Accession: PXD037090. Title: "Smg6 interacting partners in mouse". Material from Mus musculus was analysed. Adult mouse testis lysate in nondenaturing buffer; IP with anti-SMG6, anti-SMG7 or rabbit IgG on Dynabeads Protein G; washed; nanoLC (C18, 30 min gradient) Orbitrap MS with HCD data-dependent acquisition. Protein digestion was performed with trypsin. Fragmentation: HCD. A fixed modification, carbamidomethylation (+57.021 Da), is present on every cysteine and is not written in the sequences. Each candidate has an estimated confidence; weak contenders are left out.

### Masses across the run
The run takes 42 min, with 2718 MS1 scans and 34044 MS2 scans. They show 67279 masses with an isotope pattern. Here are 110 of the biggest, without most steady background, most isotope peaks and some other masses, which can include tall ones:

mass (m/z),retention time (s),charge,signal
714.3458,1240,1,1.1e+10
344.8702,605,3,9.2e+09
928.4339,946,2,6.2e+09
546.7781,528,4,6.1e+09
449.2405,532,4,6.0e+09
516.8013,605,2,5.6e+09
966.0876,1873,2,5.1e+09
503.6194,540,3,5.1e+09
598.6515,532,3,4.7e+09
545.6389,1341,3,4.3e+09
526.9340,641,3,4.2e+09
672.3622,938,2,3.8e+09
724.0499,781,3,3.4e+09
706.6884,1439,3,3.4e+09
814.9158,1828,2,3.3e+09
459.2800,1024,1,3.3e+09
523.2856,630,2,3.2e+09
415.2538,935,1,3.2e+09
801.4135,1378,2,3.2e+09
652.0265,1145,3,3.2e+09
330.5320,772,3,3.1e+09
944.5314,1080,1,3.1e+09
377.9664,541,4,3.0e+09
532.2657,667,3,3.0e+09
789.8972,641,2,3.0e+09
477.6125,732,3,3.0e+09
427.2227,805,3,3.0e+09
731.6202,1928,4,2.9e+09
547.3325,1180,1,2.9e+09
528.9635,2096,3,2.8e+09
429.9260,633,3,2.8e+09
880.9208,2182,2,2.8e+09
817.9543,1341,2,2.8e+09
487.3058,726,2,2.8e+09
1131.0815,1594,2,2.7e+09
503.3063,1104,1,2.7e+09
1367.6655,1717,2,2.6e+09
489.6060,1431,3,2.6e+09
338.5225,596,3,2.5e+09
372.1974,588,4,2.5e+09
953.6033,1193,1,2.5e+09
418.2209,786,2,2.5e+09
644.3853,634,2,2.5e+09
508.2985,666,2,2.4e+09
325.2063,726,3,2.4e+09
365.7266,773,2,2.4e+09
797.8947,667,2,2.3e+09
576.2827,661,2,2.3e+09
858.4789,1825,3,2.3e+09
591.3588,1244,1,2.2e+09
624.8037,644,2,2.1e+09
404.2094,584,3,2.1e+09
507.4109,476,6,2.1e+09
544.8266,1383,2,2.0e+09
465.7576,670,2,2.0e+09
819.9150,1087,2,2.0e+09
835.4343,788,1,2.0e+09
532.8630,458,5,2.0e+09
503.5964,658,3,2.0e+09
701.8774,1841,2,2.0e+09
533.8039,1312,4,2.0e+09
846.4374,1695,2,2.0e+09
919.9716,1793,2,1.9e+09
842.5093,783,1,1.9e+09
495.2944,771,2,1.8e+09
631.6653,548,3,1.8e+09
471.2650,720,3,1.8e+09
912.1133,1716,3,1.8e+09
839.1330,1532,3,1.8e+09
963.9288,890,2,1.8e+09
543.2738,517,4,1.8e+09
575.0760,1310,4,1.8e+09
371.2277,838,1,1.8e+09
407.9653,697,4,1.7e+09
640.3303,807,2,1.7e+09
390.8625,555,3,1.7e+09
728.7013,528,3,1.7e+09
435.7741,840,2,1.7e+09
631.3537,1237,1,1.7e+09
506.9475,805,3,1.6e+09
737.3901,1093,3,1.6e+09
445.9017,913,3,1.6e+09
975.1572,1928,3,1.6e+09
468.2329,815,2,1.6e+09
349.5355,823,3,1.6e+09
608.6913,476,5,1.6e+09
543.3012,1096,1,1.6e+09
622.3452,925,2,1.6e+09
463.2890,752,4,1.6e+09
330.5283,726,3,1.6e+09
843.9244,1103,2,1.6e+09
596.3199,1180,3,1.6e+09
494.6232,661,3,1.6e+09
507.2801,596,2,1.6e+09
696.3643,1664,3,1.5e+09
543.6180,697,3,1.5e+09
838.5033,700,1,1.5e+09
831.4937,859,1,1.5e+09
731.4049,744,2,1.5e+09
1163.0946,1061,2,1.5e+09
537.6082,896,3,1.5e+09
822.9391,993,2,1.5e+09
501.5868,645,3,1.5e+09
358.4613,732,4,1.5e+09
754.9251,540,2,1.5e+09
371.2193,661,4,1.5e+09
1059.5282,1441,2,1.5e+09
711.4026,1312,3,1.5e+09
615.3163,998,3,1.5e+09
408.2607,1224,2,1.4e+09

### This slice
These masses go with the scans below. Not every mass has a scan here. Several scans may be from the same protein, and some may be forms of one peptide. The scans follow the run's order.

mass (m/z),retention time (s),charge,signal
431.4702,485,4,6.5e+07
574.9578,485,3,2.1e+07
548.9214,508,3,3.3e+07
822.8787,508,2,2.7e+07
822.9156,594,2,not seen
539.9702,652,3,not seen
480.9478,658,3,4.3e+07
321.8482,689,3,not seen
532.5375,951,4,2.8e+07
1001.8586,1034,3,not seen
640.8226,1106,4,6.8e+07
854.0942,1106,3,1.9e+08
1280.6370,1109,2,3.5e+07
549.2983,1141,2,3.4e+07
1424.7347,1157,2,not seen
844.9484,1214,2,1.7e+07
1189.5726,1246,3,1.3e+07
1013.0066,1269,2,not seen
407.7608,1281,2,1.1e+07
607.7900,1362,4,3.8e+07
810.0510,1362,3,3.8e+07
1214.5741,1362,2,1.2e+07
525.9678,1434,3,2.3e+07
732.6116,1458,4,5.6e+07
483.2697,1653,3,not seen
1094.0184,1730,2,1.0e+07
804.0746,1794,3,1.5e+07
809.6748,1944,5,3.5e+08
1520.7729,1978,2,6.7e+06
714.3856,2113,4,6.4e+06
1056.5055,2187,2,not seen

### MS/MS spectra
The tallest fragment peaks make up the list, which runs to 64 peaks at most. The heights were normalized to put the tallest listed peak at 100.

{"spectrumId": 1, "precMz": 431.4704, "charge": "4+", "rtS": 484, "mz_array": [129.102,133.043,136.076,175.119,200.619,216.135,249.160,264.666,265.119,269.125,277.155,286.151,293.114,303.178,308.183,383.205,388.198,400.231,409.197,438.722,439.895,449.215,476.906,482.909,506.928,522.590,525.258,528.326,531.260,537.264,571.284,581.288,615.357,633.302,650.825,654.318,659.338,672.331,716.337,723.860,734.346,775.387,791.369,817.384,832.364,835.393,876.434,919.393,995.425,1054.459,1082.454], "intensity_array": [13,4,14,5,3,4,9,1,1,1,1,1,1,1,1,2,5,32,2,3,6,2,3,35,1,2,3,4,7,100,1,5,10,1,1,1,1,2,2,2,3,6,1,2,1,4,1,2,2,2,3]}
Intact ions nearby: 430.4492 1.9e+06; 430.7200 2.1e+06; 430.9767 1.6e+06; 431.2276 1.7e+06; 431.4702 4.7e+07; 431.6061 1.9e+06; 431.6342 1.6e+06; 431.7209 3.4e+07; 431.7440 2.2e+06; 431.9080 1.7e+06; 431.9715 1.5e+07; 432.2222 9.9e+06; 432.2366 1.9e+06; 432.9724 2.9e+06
Candidate: IYERPSTTCSKPQR [firm, 99%]
Ions assigned:
* 537.26 = y13³⁺
* 482.91 = y12³⁺
* 400.23 = y3
* 136.08 = imm(Y)
* 615.36 = y5
* 249.16 = a2
* 775.39 = y6
* 439.90 = y11³⁺
* 175.12 = y1
* 581.29 = y10²⁺
* 388.20 = y6²⁺
* 528.33 = y4
* 216.14 = int. SK
* 133.04 = imm(C(cam))
* 438.72 = y7²⁺
* 200.62 = y3²⁺
* 449.22 = int. YER
* 723.86 = y12²⁺
* 383.21 = y3-NH3
* 659.34 = y11²⁺
* 308.18 = y5²⁺
* 265.12 = int. YE-CO
* 286.15 = y2-NH3
* 876.43 = y7
* 264.67 = y4²⁺
* 277.16 = b2
* 293.11 = int. YE
* 303.18 = y2
* 650.83 = y11-NH3²⁺

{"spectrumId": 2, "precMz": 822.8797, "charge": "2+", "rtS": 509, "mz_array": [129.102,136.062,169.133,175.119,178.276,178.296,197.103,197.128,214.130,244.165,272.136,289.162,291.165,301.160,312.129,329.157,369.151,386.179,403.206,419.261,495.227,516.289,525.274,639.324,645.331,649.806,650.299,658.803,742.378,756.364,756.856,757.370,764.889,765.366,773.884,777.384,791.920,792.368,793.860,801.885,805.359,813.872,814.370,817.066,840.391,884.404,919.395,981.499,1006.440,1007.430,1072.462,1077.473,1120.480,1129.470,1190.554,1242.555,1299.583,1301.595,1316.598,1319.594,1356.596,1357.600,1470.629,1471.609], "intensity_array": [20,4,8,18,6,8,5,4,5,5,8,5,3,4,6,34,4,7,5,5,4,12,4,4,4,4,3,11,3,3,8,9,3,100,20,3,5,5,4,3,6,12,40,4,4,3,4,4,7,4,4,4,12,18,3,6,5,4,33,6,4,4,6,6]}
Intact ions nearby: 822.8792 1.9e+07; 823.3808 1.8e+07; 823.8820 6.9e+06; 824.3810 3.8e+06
Candidate: DGRPVNSNCEINNR [firm, 99%]
Ions assigned:
* 765.37 = y13²⁺
* 814.37 = precursor-NH3²⁺
* 329.16 = b3
* 1316.60 = y11
* 175.12 = y1
* 1129.47 = b10
* 516.29 = y4
* 813.87 = precursor-H2O²⁺
* 1120.48 = y9
* 658.80 = y11²⁺
* 272.14 = y2-NH3
* 756.86 = y13-NH3²⁺
* 169.13 = int. PV-CO
* 386.18 = y3-NH3
* 1006.44 = y8
* 312.13 = b3-NH3
* 805.36 = y6
* 1470.63 = b13
* 1242.56 = b11
* 289.16 = y2
* 403.21 = y3
* 214.13 = int. GR
* 1299.58 = y11-NH3
* 1357.60 = b12 iso1
* 639.32 = b6
* 840.39 = b8
* 301.16 = a3
* 919.40 = y7
* 197.13 = int. PV
* 645.33 = y5
* 649.81 = y11-H2O²⁺
* 525.27 = b5
* 1356.60 = b12
* 650.30 = y11-NH3²⁺
* 756.36 = y13-H2O²⁺

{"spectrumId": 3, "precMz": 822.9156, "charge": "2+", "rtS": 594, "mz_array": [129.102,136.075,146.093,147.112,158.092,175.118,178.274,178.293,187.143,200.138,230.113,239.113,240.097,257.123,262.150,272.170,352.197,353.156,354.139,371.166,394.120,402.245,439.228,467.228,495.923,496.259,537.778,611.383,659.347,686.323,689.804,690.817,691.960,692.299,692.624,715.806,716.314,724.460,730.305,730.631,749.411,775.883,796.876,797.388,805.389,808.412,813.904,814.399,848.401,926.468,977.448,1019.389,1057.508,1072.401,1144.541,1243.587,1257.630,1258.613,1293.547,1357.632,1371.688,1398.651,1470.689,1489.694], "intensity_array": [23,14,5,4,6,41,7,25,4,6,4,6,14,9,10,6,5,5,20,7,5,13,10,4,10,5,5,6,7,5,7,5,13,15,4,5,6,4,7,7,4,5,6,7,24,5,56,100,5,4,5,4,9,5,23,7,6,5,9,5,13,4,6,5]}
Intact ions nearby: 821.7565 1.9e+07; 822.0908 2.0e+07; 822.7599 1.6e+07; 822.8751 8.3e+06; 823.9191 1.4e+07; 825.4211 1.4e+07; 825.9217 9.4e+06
Candidate: QQNISMQRQENLR [firm, 99%]
Ions assigned:
* 814.40 = precursor-NH3²⁺
* 813.90 = precursor-H2O²⁺
* 175.12 = y1
* 1144.54 = y9-NH3
* 354.14 = b3-NH3
* 240.10 = b2-NH3
* 1371.69 = y11-NH3
* 402.25 = y3
* 1057.51 = y8-NH3
* 257.12 = b2
* 1243.59 = b10
* 371.17 = b3
* 659.35 = y5
* 1470.69 = b12
* 1257.63 = y10-NH3
* 158.09 = y1-NH3
* 239.11 = b2-H2O
* 537.78 = y8²⁺
* 353.16 = b3-H2O
* 1357.63 = b11
* 926.47 = y7-NH3
* 467.23 = b4-NH3

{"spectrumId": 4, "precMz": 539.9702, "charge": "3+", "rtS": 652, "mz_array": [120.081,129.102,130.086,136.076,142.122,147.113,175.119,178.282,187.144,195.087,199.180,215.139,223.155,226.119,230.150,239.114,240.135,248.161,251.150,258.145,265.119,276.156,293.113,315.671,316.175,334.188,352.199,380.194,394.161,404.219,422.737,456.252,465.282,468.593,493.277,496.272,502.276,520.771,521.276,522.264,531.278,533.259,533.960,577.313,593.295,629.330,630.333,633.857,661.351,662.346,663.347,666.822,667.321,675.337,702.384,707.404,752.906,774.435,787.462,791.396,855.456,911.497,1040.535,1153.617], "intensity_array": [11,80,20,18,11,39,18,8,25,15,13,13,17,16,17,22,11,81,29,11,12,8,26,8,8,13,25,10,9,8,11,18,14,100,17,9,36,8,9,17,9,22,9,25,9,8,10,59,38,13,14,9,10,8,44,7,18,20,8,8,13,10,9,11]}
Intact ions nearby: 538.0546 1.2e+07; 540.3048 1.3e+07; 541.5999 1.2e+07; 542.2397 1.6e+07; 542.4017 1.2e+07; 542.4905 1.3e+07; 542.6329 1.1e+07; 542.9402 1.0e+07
Candidate: LTHLIEHLKEQEK [firm, 99%]
Ions assigned:
* 468.59 = y11³⁺
* 129.10 = y1-H2O
* 633.86 = y10²⁺
* 702.38 = y11²⁺
* 147.11 = y1
* 661.35 = y5
* 502.28 = y12³⁺
* 352.20 = b3
* 187.14 = a2
* 577.31 = y9²⁺
* 533.26 = y4
* 130.09 = y1-NH3
* 774.44 = y6
* 456.25 = y7²⁺
* 752.91 = y12²⁺
* 493.28 = int. HLIE
* 465.28 = b4
* 215.14 = b2
* 334.19 = b3-H2O
* 258.15 = y2-H2O
* 422.74 = b7²⁺
* 1153.62 = y9
* 380.19 = int. IEH
* 911.50 = y7
* 533.96 = precursor-H2O³⁺
* 1040.54 = y8
* 521.28 = y8²⁺ iso1
* 276.16 = y2
* 404.22 = y3
* 520.77 = y8²⁺
* 707.40 = b6

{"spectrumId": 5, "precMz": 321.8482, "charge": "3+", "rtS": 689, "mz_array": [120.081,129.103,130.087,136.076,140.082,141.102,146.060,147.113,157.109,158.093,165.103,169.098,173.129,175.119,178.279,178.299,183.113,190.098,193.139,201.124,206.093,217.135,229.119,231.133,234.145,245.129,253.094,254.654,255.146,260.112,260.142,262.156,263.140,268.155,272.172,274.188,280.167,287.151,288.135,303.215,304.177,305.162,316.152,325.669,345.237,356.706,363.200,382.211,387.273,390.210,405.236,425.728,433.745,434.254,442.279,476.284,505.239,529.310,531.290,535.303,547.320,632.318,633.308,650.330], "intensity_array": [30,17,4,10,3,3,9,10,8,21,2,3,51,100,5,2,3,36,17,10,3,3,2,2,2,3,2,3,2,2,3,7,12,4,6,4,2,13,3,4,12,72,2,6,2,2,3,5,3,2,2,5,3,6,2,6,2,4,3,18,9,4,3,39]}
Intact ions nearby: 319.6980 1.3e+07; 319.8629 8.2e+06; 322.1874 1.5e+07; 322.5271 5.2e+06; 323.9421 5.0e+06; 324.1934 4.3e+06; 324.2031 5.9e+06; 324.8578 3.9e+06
Candidate: LSLDTMKR [firm, 99%]
Ions assigned:
* 175.12 = y1
* 173.13 = a2
* 650.33 = y5
* 158.09 = y1-NH3
* 535.30 = y4
* 201.12 = b2
* 157.11 = y1-H2O
* 325.67 = y5²⁺
* 434.25 = y3
* 425.73 = y7²⁺
* 382.21 = y6²⁺
* 303.22 = y2
* 632.32 = y5-H2O
* 268.16 = y4²⁺
* 633.31 = y5-NH3
* 260.14 = int. MK
* 183.11 = b2-H2O
* 229.12 = int. LD
* 316.15 = int. SLD

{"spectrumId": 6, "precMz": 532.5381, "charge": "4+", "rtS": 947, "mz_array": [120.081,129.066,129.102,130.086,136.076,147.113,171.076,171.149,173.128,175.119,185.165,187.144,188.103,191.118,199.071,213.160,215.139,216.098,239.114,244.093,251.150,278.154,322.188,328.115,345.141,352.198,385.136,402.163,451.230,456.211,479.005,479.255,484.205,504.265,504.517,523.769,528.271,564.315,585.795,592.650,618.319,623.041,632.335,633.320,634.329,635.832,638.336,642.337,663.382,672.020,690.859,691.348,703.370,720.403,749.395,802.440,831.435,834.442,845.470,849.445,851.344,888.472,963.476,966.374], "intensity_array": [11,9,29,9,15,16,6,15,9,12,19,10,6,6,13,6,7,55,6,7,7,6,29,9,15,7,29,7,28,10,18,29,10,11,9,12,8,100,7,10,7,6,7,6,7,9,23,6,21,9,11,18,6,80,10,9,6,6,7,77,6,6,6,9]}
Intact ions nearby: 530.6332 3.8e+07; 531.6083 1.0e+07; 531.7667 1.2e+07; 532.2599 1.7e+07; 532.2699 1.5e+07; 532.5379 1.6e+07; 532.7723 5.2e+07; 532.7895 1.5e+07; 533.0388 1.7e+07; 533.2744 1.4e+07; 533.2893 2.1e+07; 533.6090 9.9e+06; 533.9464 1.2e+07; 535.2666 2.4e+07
Relative to scan 4, the neutral mass is about 509.23 Da heavier. Shared peaks include that scan's b2, b3 and y1. Shifted by that mass, divided by the ion's charge: that scan's y10²⁺ to 888.47 (y14²⁺ here), y11³⁺ to 638.34 (y15³⁺ here), y12³⁺ to 672.02 (y16³⁺ here).
Candidate: LTHLIEHLKEQEKSYMK [good, 90%]
Ions assigned:
* 129.10 = y1-H2O
* 479.26 = y15⁴⁺ iso1
* 638.34 = y15³⁺
* 479.01 = y15⁴⁺
* 147.11 = y1
* 136.08 = imm(Y)
* 504.27 = y16⁴⁺
* 187.14 = a2
* 592.65 = y14³⁺
* 130.09 = y1-NH3
* 672.02 = y16³⁺
* 504.52 = y16⁴⁺ iso1
* 215.14 = b2
* 352.20 = b3
* 585.80 = y9²⁺
* 642.34 = y10²⁺
* 278.15 = y2
* 888.47 = y14²⁺
Probable second peptide in the scan: TNEGVIEFR (2+), giving y1 175.12, b2 216.10, y2 322.19, b3 345.14, b4 402.16, y3 451.23, y4 564.32, y5 663.38, y6 720.40, y7 849.45

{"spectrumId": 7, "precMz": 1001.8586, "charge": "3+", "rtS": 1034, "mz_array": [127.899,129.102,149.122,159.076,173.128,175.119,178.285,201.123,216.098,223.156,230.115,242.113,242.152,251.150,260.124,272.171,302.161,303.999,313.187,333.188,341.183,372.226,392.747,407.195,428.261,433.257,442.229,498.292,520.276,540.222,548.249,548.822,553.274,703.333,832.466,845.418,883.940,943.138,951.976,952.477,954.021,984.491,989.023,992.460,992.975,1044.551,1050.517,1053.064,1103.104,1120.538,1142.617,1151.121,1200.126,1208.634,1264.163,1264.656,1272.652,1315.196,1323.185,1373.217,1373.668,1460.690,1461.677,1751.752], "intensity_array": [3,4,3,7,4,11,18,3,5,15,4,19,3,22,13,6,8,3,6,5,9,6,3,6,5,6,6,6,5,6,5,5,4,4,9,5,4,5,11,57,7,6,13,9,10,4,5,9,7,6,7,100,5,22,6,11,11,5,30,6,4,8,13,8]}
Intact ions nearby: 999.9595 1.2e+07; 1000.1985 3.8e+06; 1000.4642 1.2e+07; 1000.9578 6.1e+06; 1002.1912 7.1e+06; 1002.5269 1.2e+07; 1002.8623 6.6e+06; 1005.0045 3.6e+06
Candidate: TGTVTQDPVQANQPLTQQTPNPGVSLRR [good, 90%]
Ions assigned:
* 1151.12 = y21²⁺
* 1323.19 = y24²⁺
* 1208.63 = y22²⁺
* 242.11 = b3-H2O
* 260.12 = b3
* 989.02 = y18²⁺
* 1272.65 = y23²⁺
* 175.12 = y1
* 1264.66 = y23-NH3²⁺ iso1
* 832.47 = y15²⁺
* 1053.06 = y19²⁺
* 341.18 = b4-H2O
* 159.08 = b2
* 1142.62 = y21-NH3²⁺
* 498.29 = y9²⁺
* 1264.16 = y23-NH3²⁺
* 442.23 = b5-H2O
* 1200.13 = y22-NH3²⁺
* 548.82 = y10²⁺
* 1044.55 = y19-NH3²⁺
* 173.13 = int. TV-CO
* 230.12 = int. TQ
* 703.33 = b7
* 392.75 = y7²⁺
* 201.12 = int. TV

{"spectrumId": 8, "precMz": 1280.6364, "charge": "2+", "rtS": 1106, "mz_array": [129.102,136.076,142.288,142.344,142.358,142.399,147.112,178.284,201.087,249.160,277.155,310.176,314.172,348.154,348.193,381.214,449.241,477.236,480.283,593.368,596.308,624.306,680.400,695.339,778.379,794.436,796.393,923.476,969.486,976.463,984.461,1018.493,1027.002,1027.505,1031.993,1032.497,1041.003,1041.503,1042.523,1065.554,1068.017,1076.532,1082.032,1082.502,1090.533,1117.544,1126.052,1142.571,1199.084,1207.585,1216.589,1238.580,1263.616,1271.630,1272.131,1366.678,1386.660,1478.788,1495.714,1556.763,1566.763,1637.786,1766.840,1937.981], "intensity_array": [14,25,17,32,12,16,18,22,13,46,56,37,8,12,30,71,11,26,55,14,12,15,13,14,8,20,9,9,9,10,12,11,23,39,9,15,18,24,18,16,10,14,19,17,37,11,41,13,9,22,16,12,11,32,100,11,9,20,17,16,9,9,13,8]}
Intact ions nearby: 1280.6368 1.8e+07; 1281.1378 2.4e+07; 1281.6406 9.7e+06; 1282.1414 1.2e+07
Candidate: YLAEFATGNDRKEAAENSLVAYK [firm, 99%]
Ions assigned:
* 1272.13 = precursor-NH3²⁺
* 381.21 = y3
* 277.16 = b2
* 480.28 = y4
* 249.16 = a2
* 1126.05 = b21²⁺
* 310.18 = y2
* 1090.53 = b20²⁺
* 1271.63 = precursor-H2O²⁺
* 348.19 = b3
* 477.24 = b4
* 136.08 = imm(Y)
* 1041.50 = b19²⁺ iso1
* 1207.59 = b22²⁺
* 794.44 = y7
* 1478.79 = y13
* 1082.03 = b20-NH3²⁺
* 147.11 = y1
* 1042.52 = y19²⁺
* 1041.00 = b19²⁺
* 1495.71 = b13
* 1065.55 = y10
* 1032.50 = b19-NH3²⁺
* 624.31 = b5
* 695.34 = b6
* 129.10 = y1-H2O
* 593.37 = y5
* 1142.57 = y21²⁺
* 1766.84 = b16
* 201.09 = int. AE
* 680.40 = y6
* 596.31 = a5
* 984.46 = b18²⁺
* 1238.58 = b11
* 348.15 = int. AEF
* 1366.68 = b12
* 1117.54 = b21-NH3²⁺
* 449.24 = a4
* 796.39 = b7
* 1637.79 = b15
* 923.48 = y8
* 1031.99 = b19-H2O²⁺
* 1566.76 = b14
* 314.17 = int. LAE
* 778.38 = b7-H2O

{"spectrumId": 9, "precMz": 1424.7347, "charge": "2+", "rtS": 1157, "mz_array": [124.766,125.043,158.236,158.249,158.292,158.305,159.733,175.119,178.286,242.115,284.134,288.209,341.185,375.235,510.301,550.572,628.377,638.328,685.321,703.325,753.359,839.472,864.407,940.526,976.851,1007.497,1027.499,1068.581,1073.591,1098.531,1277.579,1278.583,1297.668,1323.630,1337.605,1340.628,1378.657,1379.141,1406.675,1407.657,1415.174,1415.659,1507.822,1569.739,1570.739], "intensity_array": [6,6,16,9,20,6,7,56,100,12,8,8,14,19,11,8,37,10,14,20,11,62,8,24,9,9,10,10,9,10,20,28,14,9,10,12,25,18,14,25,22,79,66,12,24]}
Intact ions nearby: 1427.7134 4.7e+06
Candidate: TGTVTQDPVQANQPLTQQTPNPGVSLR as its M+1 isotope [good, 90%]
Ions assigned:
* 1507.82 = y14
* 839.47 = y8
* 175.12 = y1
* 628.38 = y6
* 940.53 = y9
* 703.33 = b7
* 375.24 = y3
* 341.19 = b4-H2O
* 1297.67 = y12
* 685.32 = b7-H2O
* 242.12 = b3-H2O
* 1340.63 = b13
* 638.33 = int. PVQANQ
* 1098.53 = b11
* 1027.50 = b10
* 1068.58 = y10
* 1323.63 = b13-NH3

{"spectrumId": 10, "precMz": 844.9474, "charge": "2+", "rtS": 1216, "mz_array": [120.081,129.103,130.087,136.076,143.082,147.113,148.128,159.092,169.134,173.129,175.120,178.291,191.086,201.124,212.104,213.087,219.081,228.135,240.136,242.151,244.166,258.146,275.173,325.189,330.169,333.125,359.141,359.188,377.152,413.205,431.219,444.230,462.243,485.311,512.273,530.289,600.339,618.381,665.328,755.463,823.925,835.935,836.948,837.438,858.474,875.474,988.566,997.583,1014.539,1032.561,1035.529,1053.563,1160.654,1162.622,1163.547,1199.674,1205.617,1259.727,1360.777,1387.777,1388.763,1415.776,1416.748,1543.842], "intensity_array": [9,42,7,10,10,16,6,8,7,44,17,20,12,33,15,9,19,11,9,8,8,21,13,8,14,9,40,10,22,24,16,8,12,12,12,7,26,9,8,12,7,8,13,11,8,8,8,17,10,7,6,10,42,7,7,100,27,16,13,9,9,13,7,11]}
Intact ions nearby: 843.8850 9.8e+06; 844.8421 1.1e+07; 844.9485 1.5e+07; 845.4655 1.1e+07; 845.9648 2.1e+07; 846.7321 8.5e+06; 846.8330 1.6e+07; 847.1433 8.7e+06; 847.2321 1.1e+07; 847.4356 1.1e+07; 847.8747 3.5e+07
Candidate: SMTGIPNLQETLKEK [firm, 99%]
Ions assigned:
* 1199.67 = y10
* 129.10 = y1-H2O
* 359.14 = b4-H2O
* 600.34 = y10²⁺
* 377.15 = b4
* 258.15 = y2-H2O
* 219.08 = b2
* 147.11 = y1
* 191.09 = a2
* 618.38 = y5
* 325.19 = int. IPN
* 875.47 = y7
* 835.94 = precursor-H2O²⁺
* 858.47 = y7-NH3
* 988.57 = y8
* 130.09 = y1-NH3
Probable second peptide in the scan: SLETVYLERNPLQK (2+), giving b2 201.12, y2 275.17, b3 330.17, b4 431.22, y4 485.31, y8 997.58, y9 1160.65, b10 1205.62

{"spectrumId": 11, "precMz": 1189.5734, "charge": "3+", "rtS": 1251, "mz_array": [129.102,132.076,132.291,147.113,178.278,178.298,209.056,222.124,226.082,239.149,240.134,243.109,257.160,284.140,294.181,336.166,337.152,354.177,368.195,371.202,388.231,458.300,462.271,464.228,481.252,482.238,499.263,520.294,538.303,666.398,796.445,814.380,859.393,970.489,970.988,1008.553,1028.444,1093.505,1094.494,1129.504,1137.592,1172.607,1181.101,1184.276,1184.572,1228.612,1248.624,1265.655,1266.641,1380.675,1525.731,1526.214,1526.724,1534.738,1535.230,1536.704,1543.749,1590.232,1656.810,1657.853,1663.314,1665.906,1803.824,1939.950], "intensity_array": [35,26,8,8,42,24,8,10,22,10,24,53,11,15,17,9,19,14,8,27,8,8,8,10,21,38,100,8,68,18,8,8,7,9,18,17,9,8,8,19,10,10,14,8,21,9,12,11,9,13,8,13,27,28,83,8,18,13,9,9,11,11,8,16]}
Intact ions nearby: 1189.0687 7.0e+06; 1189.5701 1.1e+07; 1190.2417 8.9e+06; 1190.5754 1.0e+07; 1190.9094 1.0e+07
Candidate: NQKQPEEEAENTKTPWLYDQEGGVEKPFFK [firm, 99%]
Ions assigned:
* 499.26 = b4
* 1535.23 = y26²⁺ iso1
* 538.30 = y4
* 243.11 = b2
* 482.24 = b4-NH3
* 129.10 = y1-H2O
* 1534.74 = y26²⁺
* 1526.72 = b13
* 371.20 = b3
* 226.08 = b2-NH3
* 481.25 = b4-H2O
* 1543.75 = y13
* 666.40 = y5
* 970.99 = y16²⁺ iso1
* 294.18 = y2
* 1008.55 = y9
* 1939.95 = y16
* 284.14 = int. PW
* 354.18 = b3-NH3
* 1380.68 = y12
* 1590.23 = y27-NH3²⁺
* 1526.21 = y26-NH3²⁺
* 1248.62 = y11-NH3
* 257.16 = int. QK
* 1265.66 = y11
* 1137.59 = y10
* 1656.81 = y14
* 970.49 = y16²⁺
* 814.38 = b14²⁺
* 520.29 = y4-H2O
* 147.11 = y1
* 1525.73 = y13-H2O

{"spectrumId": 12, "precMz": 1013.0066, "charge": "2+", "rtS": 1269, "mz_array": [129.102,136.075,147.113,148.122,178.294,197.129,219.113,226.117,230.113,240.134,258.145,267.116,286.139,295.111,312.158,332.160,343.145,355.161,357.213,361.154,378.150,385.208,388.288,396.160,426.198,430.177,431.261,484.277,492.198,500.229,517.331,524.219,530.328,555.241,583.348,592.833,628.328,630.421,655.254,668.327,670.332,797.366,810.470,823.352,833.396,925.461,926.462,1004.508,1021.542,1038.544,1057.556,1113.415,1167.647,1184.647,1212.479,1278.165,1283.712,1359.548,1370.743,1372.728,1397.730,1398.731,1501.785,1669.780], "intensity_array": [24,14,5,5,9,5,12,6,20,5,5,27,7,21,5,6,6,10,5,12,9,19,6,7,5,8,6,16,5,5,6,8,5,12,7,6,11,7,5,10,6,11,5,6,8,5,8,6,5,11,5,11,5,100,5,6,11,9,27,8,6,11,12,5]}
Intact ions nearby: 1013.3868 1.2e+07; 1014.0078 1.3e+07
Candidate: YMTQMSVPEQAELEKLK [firm, 99%]
Ions assigned:
* 1184.65 = y10
* 1370.74 = y12
* 267.12 = a2
* 129.10 = y1-H2O
* 295.11 = b2
* 230.11 = int. TQ
* 136.08 = imm(Y)
* 555.24 = int. PEQAE
* 1501.79 = y13
* 361.15 = int. MTQ
* 1283.71 = y11
* 668.33 = int. PEQAEL
* 355.16 = int. PEQ
* 378.15 = b3-H2O
* 524.22 = b4
* 630.42 = y5
* 396.16 = b3
* 823.35 = b7-H2O
* 343.15 = int. MTQ-H2O
* 388.29 = y3
* 1004.51 = precursor-NH3²⁺
* 517.33 = y4
* 592.83 = y10²⁺
* 147.11 = y1
* 197.13 = int. VP
* 240.13 = int. EK-H2O
* 258.15 = int. EK
* 655.25 = b5
* 426.20 = int. PEQA
* 1167.65 = y10-NH3
Probable second peptide in the scan: IKDPVLFVSGSADEMCEK (2+), giving b3 357.21, y10 1113.42, y11 1212.48, y12 1359.55

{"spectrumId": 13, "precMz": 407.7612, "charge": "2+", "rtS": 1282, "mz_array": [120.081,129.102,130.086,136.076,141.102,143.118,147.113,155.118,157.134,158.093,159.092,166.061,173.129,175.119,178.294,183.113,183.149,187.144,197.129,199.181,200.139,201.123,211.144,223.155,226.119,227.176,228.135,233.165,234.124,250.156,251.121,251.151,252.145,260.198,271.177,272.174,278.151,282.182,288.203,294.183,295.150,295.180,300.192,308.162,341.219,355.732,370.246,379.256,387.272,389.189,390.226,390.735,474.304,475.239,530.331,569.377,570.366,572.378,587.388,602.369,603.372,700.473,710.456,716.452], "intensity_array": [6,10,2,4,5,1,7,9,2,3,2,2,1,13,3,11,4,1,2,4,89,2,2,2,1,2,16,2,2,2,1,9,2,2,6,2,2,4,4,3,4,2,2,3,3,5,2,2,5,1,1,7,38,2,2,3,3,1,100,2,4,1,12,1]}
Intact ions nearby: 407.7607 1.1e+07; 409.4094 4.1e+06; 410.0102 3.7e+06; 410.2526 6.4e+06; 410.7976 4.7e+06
Candidate: NILSVLR [firm, 99%]
Ions assigned:
* 587.39 = y5
* 200.14 = a2
* 474.30 = y4
* 228.14 = b2
* 175.12 = y1
* 183.11 = int. LS-H2O
* 271.18 = y2-NH3
* 387.27 = y3
* 288.20 = y2
* 282.18 = int. LSV-H2O
* 199.18 = int. IL-CO
* 570.37 = y5-NH3
* 569.38 = y5-H2O
* 341.22 = b3
* 158.09 = y1-NH3
* 201.12 = int. LS
* 227.18 = int. IL
* 300.19 = int. LSV
* 370.25 = y3-NH3
* 700.47 = y6
* 173.13 = int. LS-CO

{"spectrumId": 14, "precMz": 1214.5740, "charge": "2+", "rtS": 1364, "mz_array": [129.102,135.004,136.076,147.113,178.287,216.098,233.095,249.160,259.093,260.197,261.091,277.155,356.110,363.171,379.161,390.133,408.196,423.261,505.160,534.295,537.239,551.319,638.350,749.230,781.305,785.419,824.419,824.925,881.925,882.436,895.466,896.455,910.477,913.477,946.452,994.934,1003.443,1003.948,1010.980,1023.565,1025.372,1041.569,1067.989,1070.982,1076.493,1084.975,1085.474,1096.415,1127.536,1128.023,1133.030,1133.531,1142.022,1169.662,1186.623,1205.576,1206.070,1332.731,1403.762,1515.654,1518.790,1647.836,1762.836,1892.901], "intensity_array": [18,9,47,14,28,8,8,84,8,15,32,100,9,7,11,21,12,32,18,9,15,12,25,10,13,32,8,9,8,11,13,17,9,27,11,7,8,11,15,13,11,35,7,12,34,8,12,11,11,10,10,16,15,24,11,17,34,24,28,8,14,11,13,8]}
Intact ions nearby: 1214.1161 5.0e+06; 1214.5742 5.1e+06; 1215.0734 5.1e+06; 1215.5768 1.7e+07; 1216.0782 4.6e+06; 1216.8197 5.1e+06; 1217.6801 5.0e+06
Candidate: YLMEEDEDAYKKQFSQYIK [firm, 99%]
Ions assigned:
* 277.16 = b2
* 249.16 = a2
* 136.08 = imm(Y)
* 1041.57 = y8
* 1076.49 = y17²⁺
* 1206.07 = precursor-NH3²⁺
* 785.42 = y6
* 423.26 = y3
* 261.09 = int. ME
* 1403.76 = y11
* 913.48 = y7
* 638.35 = y5
* 1332.73 = y10
* 1169.66 = y9
* 390.13 = int. MEE
* 129.10 = y1-H2O
* 505.16 = int. MEED
* 1205.58 = precursor-H2O²⁺
* 896.46 = y7-NH3
* 1133.53 = y18²⁺ iso1
* 537.24 = b4
* 260.20 = y2
* 1010.98 = y16²⁺
* 1518.79 = y12
* 147.11 = y1
* 895.47 = y7-H2O
* 1023.57 = y8-H2O
* 1762.84 = y14
* 781.31 = b6
* 1085.47 = b17²⁺ iso1
* 408.20 = b3
* 551.32 = y4
* 1096.42 = b9
* 1025.37 = b8
* 1647.84 = y13
* 1003.95 = b16²⁺ iso1
* 946.45 = y15²⁺
* 379.16 = int. SQY
* 1133.03 = y18²⁺
* 824.93 = y13²⁺ iso1
* 534.30 = y4-NH3
* 1515.65 = b12
* 233.10 = int. ME-CO
* 881.93 = y14²⁺
* 1003.44 = b16²⁺
* 824.42 = y13²⁺
* 216.10 = int. SQ
* 259.09 = int. EE
* 1084.98 = b17²⁺
* 994.93 = b16-NH3²⁺
* 1067.99 = y17-NH3²⁺

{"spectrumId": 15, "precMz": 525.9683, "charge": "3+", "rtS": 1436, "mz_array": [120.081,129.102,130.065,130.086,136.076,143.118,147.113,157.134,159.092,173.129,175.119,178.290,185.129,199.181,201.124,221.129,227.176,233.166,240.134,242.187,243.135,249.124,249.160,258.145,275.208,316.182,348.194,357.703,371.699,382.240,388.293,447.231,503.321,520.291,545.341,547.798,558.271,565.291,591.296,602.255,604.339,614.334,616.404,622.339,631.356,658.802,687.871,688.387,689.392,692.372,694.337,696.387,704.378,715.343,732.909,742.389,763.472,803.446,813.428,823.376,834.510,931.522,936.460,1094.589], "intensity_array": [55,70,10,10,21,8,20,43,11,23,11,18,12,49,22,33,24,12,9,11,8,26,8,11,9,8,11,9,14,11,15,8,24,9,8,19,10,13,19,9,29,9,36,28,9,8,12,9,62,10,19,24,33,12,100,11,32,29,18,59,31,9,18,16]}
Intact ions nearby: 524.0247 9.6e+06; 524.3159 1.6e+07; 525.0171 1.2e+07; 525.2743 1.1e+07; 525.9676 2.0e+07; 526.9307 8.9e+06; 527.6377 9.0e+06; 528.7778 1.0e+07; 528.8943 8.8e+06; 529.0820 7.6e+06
Candidate: ALKDWQAFLDLKK [firm, 99%]
Ions assigned:
* 129.10 = y1-H2O
* 120.08 = imm(F)
* 157.13 = a2
* 616.40 = y5
* 763.47 = y6
* 834.51 = y7
* 696.39 = y11²⁺
* 503.32 = y4
* 147.11 = y1
* 813.43 = b7
* 388.29 = y3
* 371.70 = b6²⁺
* 185.13 = b2
* 687.87 = y11-NH3²⁺
* 382.24 = y6²⁺
* 159.09 = imm(W)
* 742.39 = b6
* 130.09 = y1-NH3
* 558.27 = int. KDWQ
* 614.33 = b5
* 275.21 = y2
* 520.29 = precursor-NH3³⁺
Probable second peptide in the scan: TFVLEVMGR (2+), giving y1 175.12, b2 249.12, b3 348.19, y5 591.30, b6 689.39, y6 704.38, y7 803.45

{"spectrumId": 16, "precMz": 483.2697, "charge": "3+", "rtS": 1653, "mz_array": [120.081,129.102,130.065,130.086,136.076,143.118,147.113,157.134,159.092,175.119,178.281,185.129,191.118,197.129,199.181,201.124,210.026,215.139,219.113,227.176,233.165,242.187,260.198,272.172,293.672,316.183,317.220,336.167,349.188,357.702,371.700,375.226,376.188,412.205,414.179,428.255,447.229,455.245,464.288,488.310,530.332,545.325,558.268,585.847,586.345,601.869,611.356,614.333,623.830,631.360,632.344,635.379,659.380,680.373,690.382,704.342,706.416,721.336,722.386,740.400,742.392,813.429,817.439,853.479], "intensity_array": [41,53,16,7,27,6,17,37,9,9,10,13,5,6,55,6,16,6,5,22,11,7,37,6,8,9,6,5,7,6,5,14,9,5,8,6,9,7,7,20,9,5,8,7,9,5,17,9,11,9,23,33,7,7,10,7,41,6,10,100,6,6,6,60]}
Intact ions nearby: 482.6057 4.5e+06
Relative to scan 15, this peptide measures about 128.10 Da lighter. Shared peaks include that scan's b2, b5, b6, b6²⁺, b7 and y1. Shifted by that mass: scan 15's y3 to 260.20 (y2 here), y4 to 375.23 (y3 here), y5 to 488.31 (y4 here), y6 to 635.38 (y5 here), y7 to 706.42 (y6 here).
Candidate: ALKDWQAFLDLK [firm, 99%]
Ions assigned:
* 129.10 = y1-H2O
* 706.42 = y6
* 120.08 = imm(F)
* 157.13 = a2
* 260.20 = y2
* 635.38 = y5
* 632.34 = y10²⁺
* 488.31 = y4
* 147.11 = y1
* 375.23 = y3
* 185.13 = b2
* 623.83 = y10-NH3²⁺
* 376.19 = int. FLD
* 159.09 = imm(W)
* 614.33 = b5
* 558.27 = int. KDWQ
* 130.09 = y1-NH3
* 242.19 = y2-H2O
* 680.37 = y11-NH3²⁺
* 742.39 = b6
* 428.26 = b4
* 813.43 = b7
* 371.70 = b6²⁺

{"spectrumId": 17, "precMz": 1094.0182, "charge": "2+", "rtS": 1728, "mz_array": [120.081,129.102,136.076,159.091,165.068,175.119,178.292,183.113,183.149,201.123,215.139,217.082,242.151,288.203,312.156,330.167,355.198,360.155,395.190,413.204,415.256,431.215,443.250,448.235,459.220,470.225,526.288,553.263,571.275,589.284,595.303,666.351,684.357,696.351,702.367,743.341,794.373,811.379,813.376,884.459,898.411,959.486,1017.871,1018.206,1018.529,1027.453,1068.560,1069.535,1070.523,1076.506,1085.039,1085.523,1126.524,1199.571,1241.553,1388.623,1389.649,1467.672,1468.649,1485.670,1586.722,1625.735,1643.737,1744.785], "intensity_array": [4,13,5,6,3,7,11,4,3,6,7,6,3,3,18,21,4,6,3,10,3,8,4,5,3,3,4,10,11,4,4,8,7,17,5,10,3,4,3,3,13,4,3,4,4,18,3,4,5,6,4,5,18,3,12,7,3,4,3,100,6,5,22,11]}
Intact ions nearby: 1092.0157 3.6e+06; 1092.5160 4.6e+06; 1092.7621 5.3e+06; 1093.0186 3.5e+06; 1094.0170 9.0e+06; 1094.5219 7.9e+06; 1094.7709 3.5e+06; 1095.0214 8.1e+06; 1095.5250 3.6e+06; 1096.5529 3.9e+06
Candidate: ISELTGTPFDVESDTFCLR [firm, 99%]
Ions assigned:
* 1485.67 = y12
* 1643.74 = y14
* 330.17 = b3
* 1126.52 = y9
* 1027.45 = y8
* 312.16 = b3-H2O
* 696.35 = y5
* 898.41 = y7
* 1241.55 = y10
* 1744.79 = y15
* 743.34 = y12²⁺
* 431.22 = int. SELT
* 684.36 = b7-H2O
* 175.12 = y1
* 1388.62 = y11
* 215.14 = int. LT
* 1586.72 = y13
* 217.08 = int. SE
* 360.16 = int. PFD
* 201.12 = b2
* 1625.74 = y14-H2O
* 448.24 = y3
* 702.37 = b7
* 183.11 = b2-H2O
* 443.25 = b4
* 595.30 = y4
* 1467.67 = y12-H2O
* 526.29 = b5-H2O
* 811.38 = y6
* 120.08 = imm(F)
* 813.38 = y14-H2O²⁺
* 288.20 = y2
* 415.26 = a4
* 1468.65 = y12-NH3

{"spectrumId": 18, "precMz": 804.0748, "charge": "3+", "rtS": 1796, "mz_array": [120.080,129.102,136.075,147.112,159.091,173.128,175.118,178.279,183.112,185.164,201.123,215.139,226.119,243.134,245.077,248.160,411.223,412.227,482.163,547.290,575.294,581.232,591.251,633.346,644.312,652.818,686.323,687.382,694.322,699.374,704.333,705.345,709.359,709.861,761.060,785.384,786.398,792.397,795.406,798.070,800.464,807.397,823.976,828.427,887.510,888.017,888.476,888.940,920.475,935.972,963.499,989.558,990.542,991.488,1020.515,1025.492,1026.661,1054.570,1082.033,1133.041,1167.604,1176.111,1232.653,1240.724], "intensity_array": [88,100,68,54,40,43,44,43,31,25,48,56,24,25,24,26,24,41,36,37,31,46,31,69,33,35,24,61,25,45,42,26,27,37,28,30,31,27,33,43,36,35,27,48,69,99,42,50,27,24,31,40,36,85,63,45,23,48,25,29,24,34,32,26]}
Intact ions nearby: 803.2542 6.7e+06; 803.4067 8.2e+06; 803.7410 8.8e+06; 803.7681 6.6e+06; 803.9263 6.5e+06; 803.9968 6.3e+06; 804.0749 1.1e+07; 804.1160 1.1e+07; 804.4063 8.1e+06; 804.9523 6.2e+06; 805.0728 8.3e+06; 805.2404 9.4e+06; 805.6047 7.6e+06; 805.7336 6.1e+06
Candidate: ELPRHPPTFDNLYEYFITR as its M+2 isotope [good, 90%]
Ions assigned:
* 120.08 = imm(F)
* 991.49 = y7
* 633.35 = b5
* 136.08 = imm(Y)
* 215.14 = a2
* 828.43 = y6
* 699.37 = y5
* 175.12 = y1
* 709.86 = b12²⁺ iso1
* 652.82 = b11²⁺
* 644.31 = b11-NH3²⁺
* 709.36 = b12²⁺
* 243.13 = b2

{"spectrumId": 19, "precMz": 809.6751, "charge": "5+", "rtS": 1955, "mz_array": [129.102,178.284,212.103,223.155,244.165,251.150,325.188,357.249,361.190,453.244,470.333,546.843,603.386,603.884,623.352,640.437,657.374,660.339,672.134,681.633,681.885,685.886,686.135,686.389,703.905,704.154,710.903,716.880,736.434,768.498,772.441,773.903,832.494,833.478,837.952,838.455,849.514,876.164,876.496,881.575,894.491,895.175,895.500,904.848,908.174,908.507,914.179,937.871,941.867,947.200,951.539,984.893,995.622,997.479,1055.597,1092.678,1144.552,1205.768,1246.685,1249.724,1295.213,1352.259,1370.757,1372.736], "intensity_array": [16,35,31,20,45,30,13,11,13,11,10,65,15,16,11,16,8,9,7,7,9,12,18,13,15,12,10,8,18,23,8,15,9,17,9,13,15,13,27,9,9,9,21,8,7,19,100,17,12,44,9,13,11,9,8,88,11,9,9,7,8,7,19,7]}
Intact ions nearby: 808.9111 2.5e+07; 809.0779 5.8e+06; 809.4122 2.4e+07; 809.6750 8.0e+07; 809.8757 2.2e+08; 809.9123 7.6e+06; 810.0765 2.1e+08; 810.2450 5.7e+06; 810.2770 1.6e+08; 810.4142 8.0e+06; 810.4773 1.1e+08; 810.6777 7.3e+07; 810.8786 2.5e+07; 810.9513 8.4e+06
Candidate: HLQLAIRNDEELNKLLRGVTIAQGGVLPNIQAVLLPK [fair, 75%]
Ions assigned:
* 914.18 = b25³⁺
* 1092.68 = y10
* 546.84 = y10²⁺
* 244.17 = y2
* 947.20 = b26³⁺
* 212.10 = int. PN
* 251.15 = b2
* 876.50 = b23³⁺ iso1
* 768.50 = y7
* 223.16 = a2
* 1370.76 = b25²⁺
* 833.48 = b22³⁺
* 640.44 = y6
* 603.88 = y11²⁺ iso1
* 129.10 = y1-H2O
* 603.39 = y11²⁺
* 773.90 = b13²⁺
* 984.89 = b27³⁺
* 686.39 = b17³⁺
* 838.46 = b14²⁺ iso1
* 325.19 = int. LPN
* 876.16 = b23³⁺
* 995.62 = y9
* 623.35 = int. PNIQAV
* 357.25 = y3
* 453.24 = int. PNIQ
* 470.33 = y4
* 894.49 = b15²⁺
* 837.95 = b14²⁺
* 895.18 = b24³⁺
* 1205.77 = y11
* 881.58 = y8
* 660.34 = b11²⁺
* 716.88 = b12²⁺
* 1249.72 = b22²⁺

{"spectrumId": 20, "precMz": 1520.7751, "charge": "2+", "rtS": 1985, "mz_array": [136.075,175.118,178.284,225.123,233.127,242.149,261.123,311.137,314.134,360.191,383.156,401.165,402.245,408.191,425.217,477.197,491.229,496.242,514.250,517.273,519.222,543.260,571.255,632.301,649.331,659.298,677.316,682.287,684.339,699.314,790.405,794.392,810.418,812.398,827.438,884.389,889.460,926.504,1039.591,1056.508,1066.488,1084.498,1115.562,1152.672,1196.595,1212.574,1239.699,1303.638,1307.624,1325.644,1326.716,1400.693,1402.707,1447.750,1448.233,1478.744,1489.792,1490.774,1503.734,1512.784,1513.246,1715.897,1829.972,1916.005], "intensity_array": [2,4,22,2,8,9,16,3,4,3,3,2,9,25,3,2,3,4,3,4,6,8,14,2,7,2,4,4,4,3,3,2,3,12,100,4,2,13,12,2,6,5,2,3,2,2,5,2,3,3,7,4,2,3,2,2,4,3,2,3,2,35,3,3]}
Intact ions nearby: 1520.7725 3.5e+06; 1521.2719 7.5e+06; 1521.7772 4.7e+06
Candidate: IQPYFYPTDSIPEYSSILVPNVDNIR [firm, 99%]
Ions assigned:
* 827.44 = y7
* 1715.90 = y15
* 408.19 = int. PYF
* 261.12 = int. PY
* 571.26 = int. PYFY
* 926.50 = y8
* 1039.59 = y9
* 812.40 = b6
* 402.25 = y3
* 242.15 = b2
* 233.13 = int. PY-CO
* 649.33 = b5
* 1326.72 = y12
* 1239.70 = y11
* 314.13 = int. PTD
* 517.27 = y4
* 677.32 = int. PEYSSI
* 175.12 = y1
* 1489.79 = y13
* 514.25 = int. PTDSI
* 1916.01 = y17
* 1325.64 = b11
* 311.14 = int. YF
* 810.42 = y7-NH3
* 1307.62 = b11-H2O
* 1152.67 = y10
* 136.08 = imm(Y)
* 1196.60 = y21²⁺
* 477.20 = int. YPTD
* 632.30 = b5-NH3
* 794.39 = b6-H2O
* 401.17 = int. PTDS
* 225.12 = b2-NH3

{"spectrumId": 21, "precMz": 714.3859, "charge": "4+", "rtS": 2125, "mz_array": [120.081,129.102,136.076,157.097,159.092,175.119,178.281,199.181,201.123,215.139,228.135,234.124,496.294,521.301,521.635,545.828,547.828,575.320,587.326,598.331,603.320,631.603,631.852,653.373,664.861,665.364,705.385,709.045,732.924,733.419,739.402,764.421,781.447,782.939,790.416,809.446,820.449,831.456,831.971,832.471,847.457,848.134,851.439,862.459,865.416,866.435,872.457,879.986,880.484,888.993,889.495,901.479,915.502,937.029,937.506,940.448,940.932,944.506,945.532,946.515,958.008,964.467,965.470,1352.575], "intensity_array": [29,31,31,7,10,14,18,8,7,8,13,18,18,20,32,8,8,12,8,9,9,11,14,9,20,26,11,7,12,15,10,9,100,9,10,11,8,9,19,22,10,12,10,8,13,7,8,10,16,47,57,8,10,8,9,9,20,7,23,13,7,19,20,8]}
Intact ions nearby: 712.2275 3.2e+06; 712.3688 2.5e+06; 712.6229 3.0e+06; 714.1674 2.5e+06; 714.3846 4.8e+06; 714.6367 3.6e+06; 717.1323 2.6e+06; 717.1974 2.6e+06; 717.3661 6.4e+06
Candidate: EPSPPIDEVINTPGVVDRFVEFLKR as its M+1 isotope [good, 90%]
Ions assigned:
* 781.45 = y13²⁺
* 889.50 = y15²⁺ iso1
* 888.99 = y15²⁺
* 521.64 = y13³⁺ iso1
* 120.08 = imm(F)
* 945.53 = y16²⁺
* 832.47 = y14²⁺ iso1
* 965.47 = b9 iso1
* 521.30 = y13³⁺
* 964.47 = b9
* 831.97 = y14²⁺
* 880.48 = y15-NH3²⁺
* 733.42 = y12²⁺ iso1
* 175.12 = y1
* 732.92 = y12²⁺
* 879.99 = y15-H2O²⁺
* 603.32 = b6-H2O
* 937.03 = y16-NH3²⁺
* 547.83 = y8²⁺

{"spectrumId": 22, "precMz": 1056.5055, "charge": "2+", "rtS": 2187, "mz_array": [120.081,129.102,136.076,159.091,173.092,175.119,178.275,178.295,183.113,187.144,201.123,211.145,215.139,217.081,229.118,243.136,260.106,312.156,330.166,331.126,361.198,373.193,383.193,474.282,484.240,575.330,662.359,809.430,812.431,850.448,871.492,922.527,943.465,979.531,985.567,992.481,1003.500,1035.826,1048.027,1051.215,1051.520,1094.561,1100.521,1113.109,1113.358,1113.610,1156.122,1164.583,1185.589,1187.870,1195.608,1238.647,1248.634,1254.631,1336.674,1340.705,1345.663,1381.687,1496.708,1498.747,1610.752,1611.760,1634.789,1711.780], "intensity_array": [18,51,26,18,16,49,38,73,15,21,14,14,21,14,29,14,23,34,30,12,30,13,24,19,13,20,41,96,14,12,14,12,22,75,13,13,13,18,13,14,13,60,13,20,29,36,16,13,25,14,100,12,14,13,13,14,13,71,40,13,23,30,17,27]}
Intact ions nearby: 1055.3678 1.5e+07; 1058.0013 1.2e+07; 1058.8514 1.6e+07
Candidate: LDTATNDWTDGIFSTLWR [firm, 99%]
Ions assigned:
* 1195.61 = y10
* 809.43 = y6
* 979.53 = y8
* 1381.69 = y11
* 1094.56 = y9
* 175.12 = y1
* 662.36 = y5
* 1496.71 = y12
* 312.16 = b3-H2O
* 361.20 = y2
* 1611.76 = y13 iso1
* 330.17 = b3
* 229.12 = b2
* 383.19 = b4-H2O
* 1610.75 = y13
* 187.14 = int. TL-CO
* 215.14 = int. TL
* 575.33 = y4
* 474.28 = y3
* 159.09 = imm(W)
* 120.08 = imm(F)
* 173.09 = int. TA
* 217.08 = int. DT
* 201.12 = a2
* 484.24 = b5-H2O
* 331.13 = int. TND

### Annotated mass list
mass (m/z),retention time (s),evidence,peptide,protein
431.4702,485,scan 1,IYERPSTTCSKPQR,Katnb1
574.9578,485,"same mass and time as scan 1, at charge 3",IYERPSTTCSKPQR,Katnb1
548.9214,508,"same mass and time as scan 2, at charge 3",DGRPVNSNCEINNR,Pcm1
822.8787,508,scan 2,DGRPVNSNCEINNR,Pcm1
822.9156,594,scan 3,QQNISMQRQENLR,Pcm1
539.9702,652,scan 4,LTHLIEHLKEQEK,Pcm1
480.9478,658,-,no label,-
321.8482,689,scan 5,LSLDTMKR,Dnah8
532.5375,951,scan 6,LTHLIEHLKEQEKSYMK,Pcm1
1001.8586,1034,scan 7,TGTVTQDPVQANQPLTQQTPNPGVSLRR,Katnb1
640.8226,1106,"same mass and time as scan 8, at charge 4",YLAEFATGNDRKEAAENSLVAYK,Ywhae
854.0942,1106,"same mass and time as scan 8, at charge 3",YLAEFATGNDRKEAAENSLVAYK,Ywhae
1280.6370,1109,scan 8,YLAEFATGNDRKEAAENSLVAYK,Ywhae
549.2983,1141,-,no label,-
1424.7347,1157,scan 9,TGTVTQDPVQANQPLTQQTPNPGVSLR as its M+1 isotope,Katnb1
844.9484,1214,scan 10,SMTGIPNLQETLKEK,Dnah8
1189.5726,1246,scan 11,NQKQPEEEAENTKTPWLYDQEGGVEKPFFK,Pcm1
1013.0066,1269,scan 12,YMTQMSVPEQAELEKLK,Pcm1
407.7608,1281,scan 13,NILSVLR,Dnah8 (or a close relative)
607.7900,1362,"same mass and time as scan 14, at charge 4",YLMEEDEDAYKKQFSQYIK,Rpl5
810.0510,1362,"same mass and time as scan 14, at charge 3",YLMEEDEDAYKKQFSQYIK,Rpl5
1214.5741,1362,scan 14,YLMEEDEDAYKKQFSQYIK,Rpl5
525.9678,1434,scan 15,ALKDWQAFLDLKK,Dnah8 (or a close relative)
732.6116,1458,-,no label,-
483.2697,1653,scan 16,ALKDWQAFLDLK,Dnah8 (or a close relative)
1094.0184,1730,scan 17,ISELTGTPFDVESDTFCLR,Dnah8
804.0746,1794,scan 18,ELPRHPPTFDNLYEYFITR as its M+2 isotope,Dnah8
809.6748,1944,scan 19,HLQLAIRNDEELNKLLRGVTIAQGGVLPNIQAVLLPK (uncertain),-
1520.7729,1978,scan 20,IQPYFYPTDSIPEYSSILVPNVDNIR,Dnah8
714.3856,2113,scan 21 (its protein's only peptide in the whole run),EPSPPIDEVINTPGVVDRFVEFLKR as its M+1 isotope,Kpna6 (rests on one peptide)
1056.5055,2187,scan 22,LDTATNDWTDGIFSTLWR,Dnah8

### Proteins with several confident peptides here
- Scans 1, 7 and 9: 3 peptides of Katanin p80 WD40 repeat-containing subunit B1 (Katnb1, Q8BG40). These scans cover residues 308-349 of its 658 residues.
- Scans 2, 3, 4, 6, 11 and 12: 6 peptides of Pericentriolar material 1 protein (Pcm1, Q9R0L6). These scans cover residues 88-104, 239-255, 579-592, 970-982 and 1193-1222 of its 2025 residues.
- Scans 5, 10, 13, 15, 16, 17, 18, 20 and 22: 9 peptides of Dynein axonemal heavy chain 8 (Dnah8, Q91XQ0). These scans cover residues 141-155, 1099-1106, 1566-1578, 1606-1624, 2264-2270, 2412-2429, 2653-2678 and 3164-3182 of its 4731 residues. 3 of the peptides could also come from a close relative.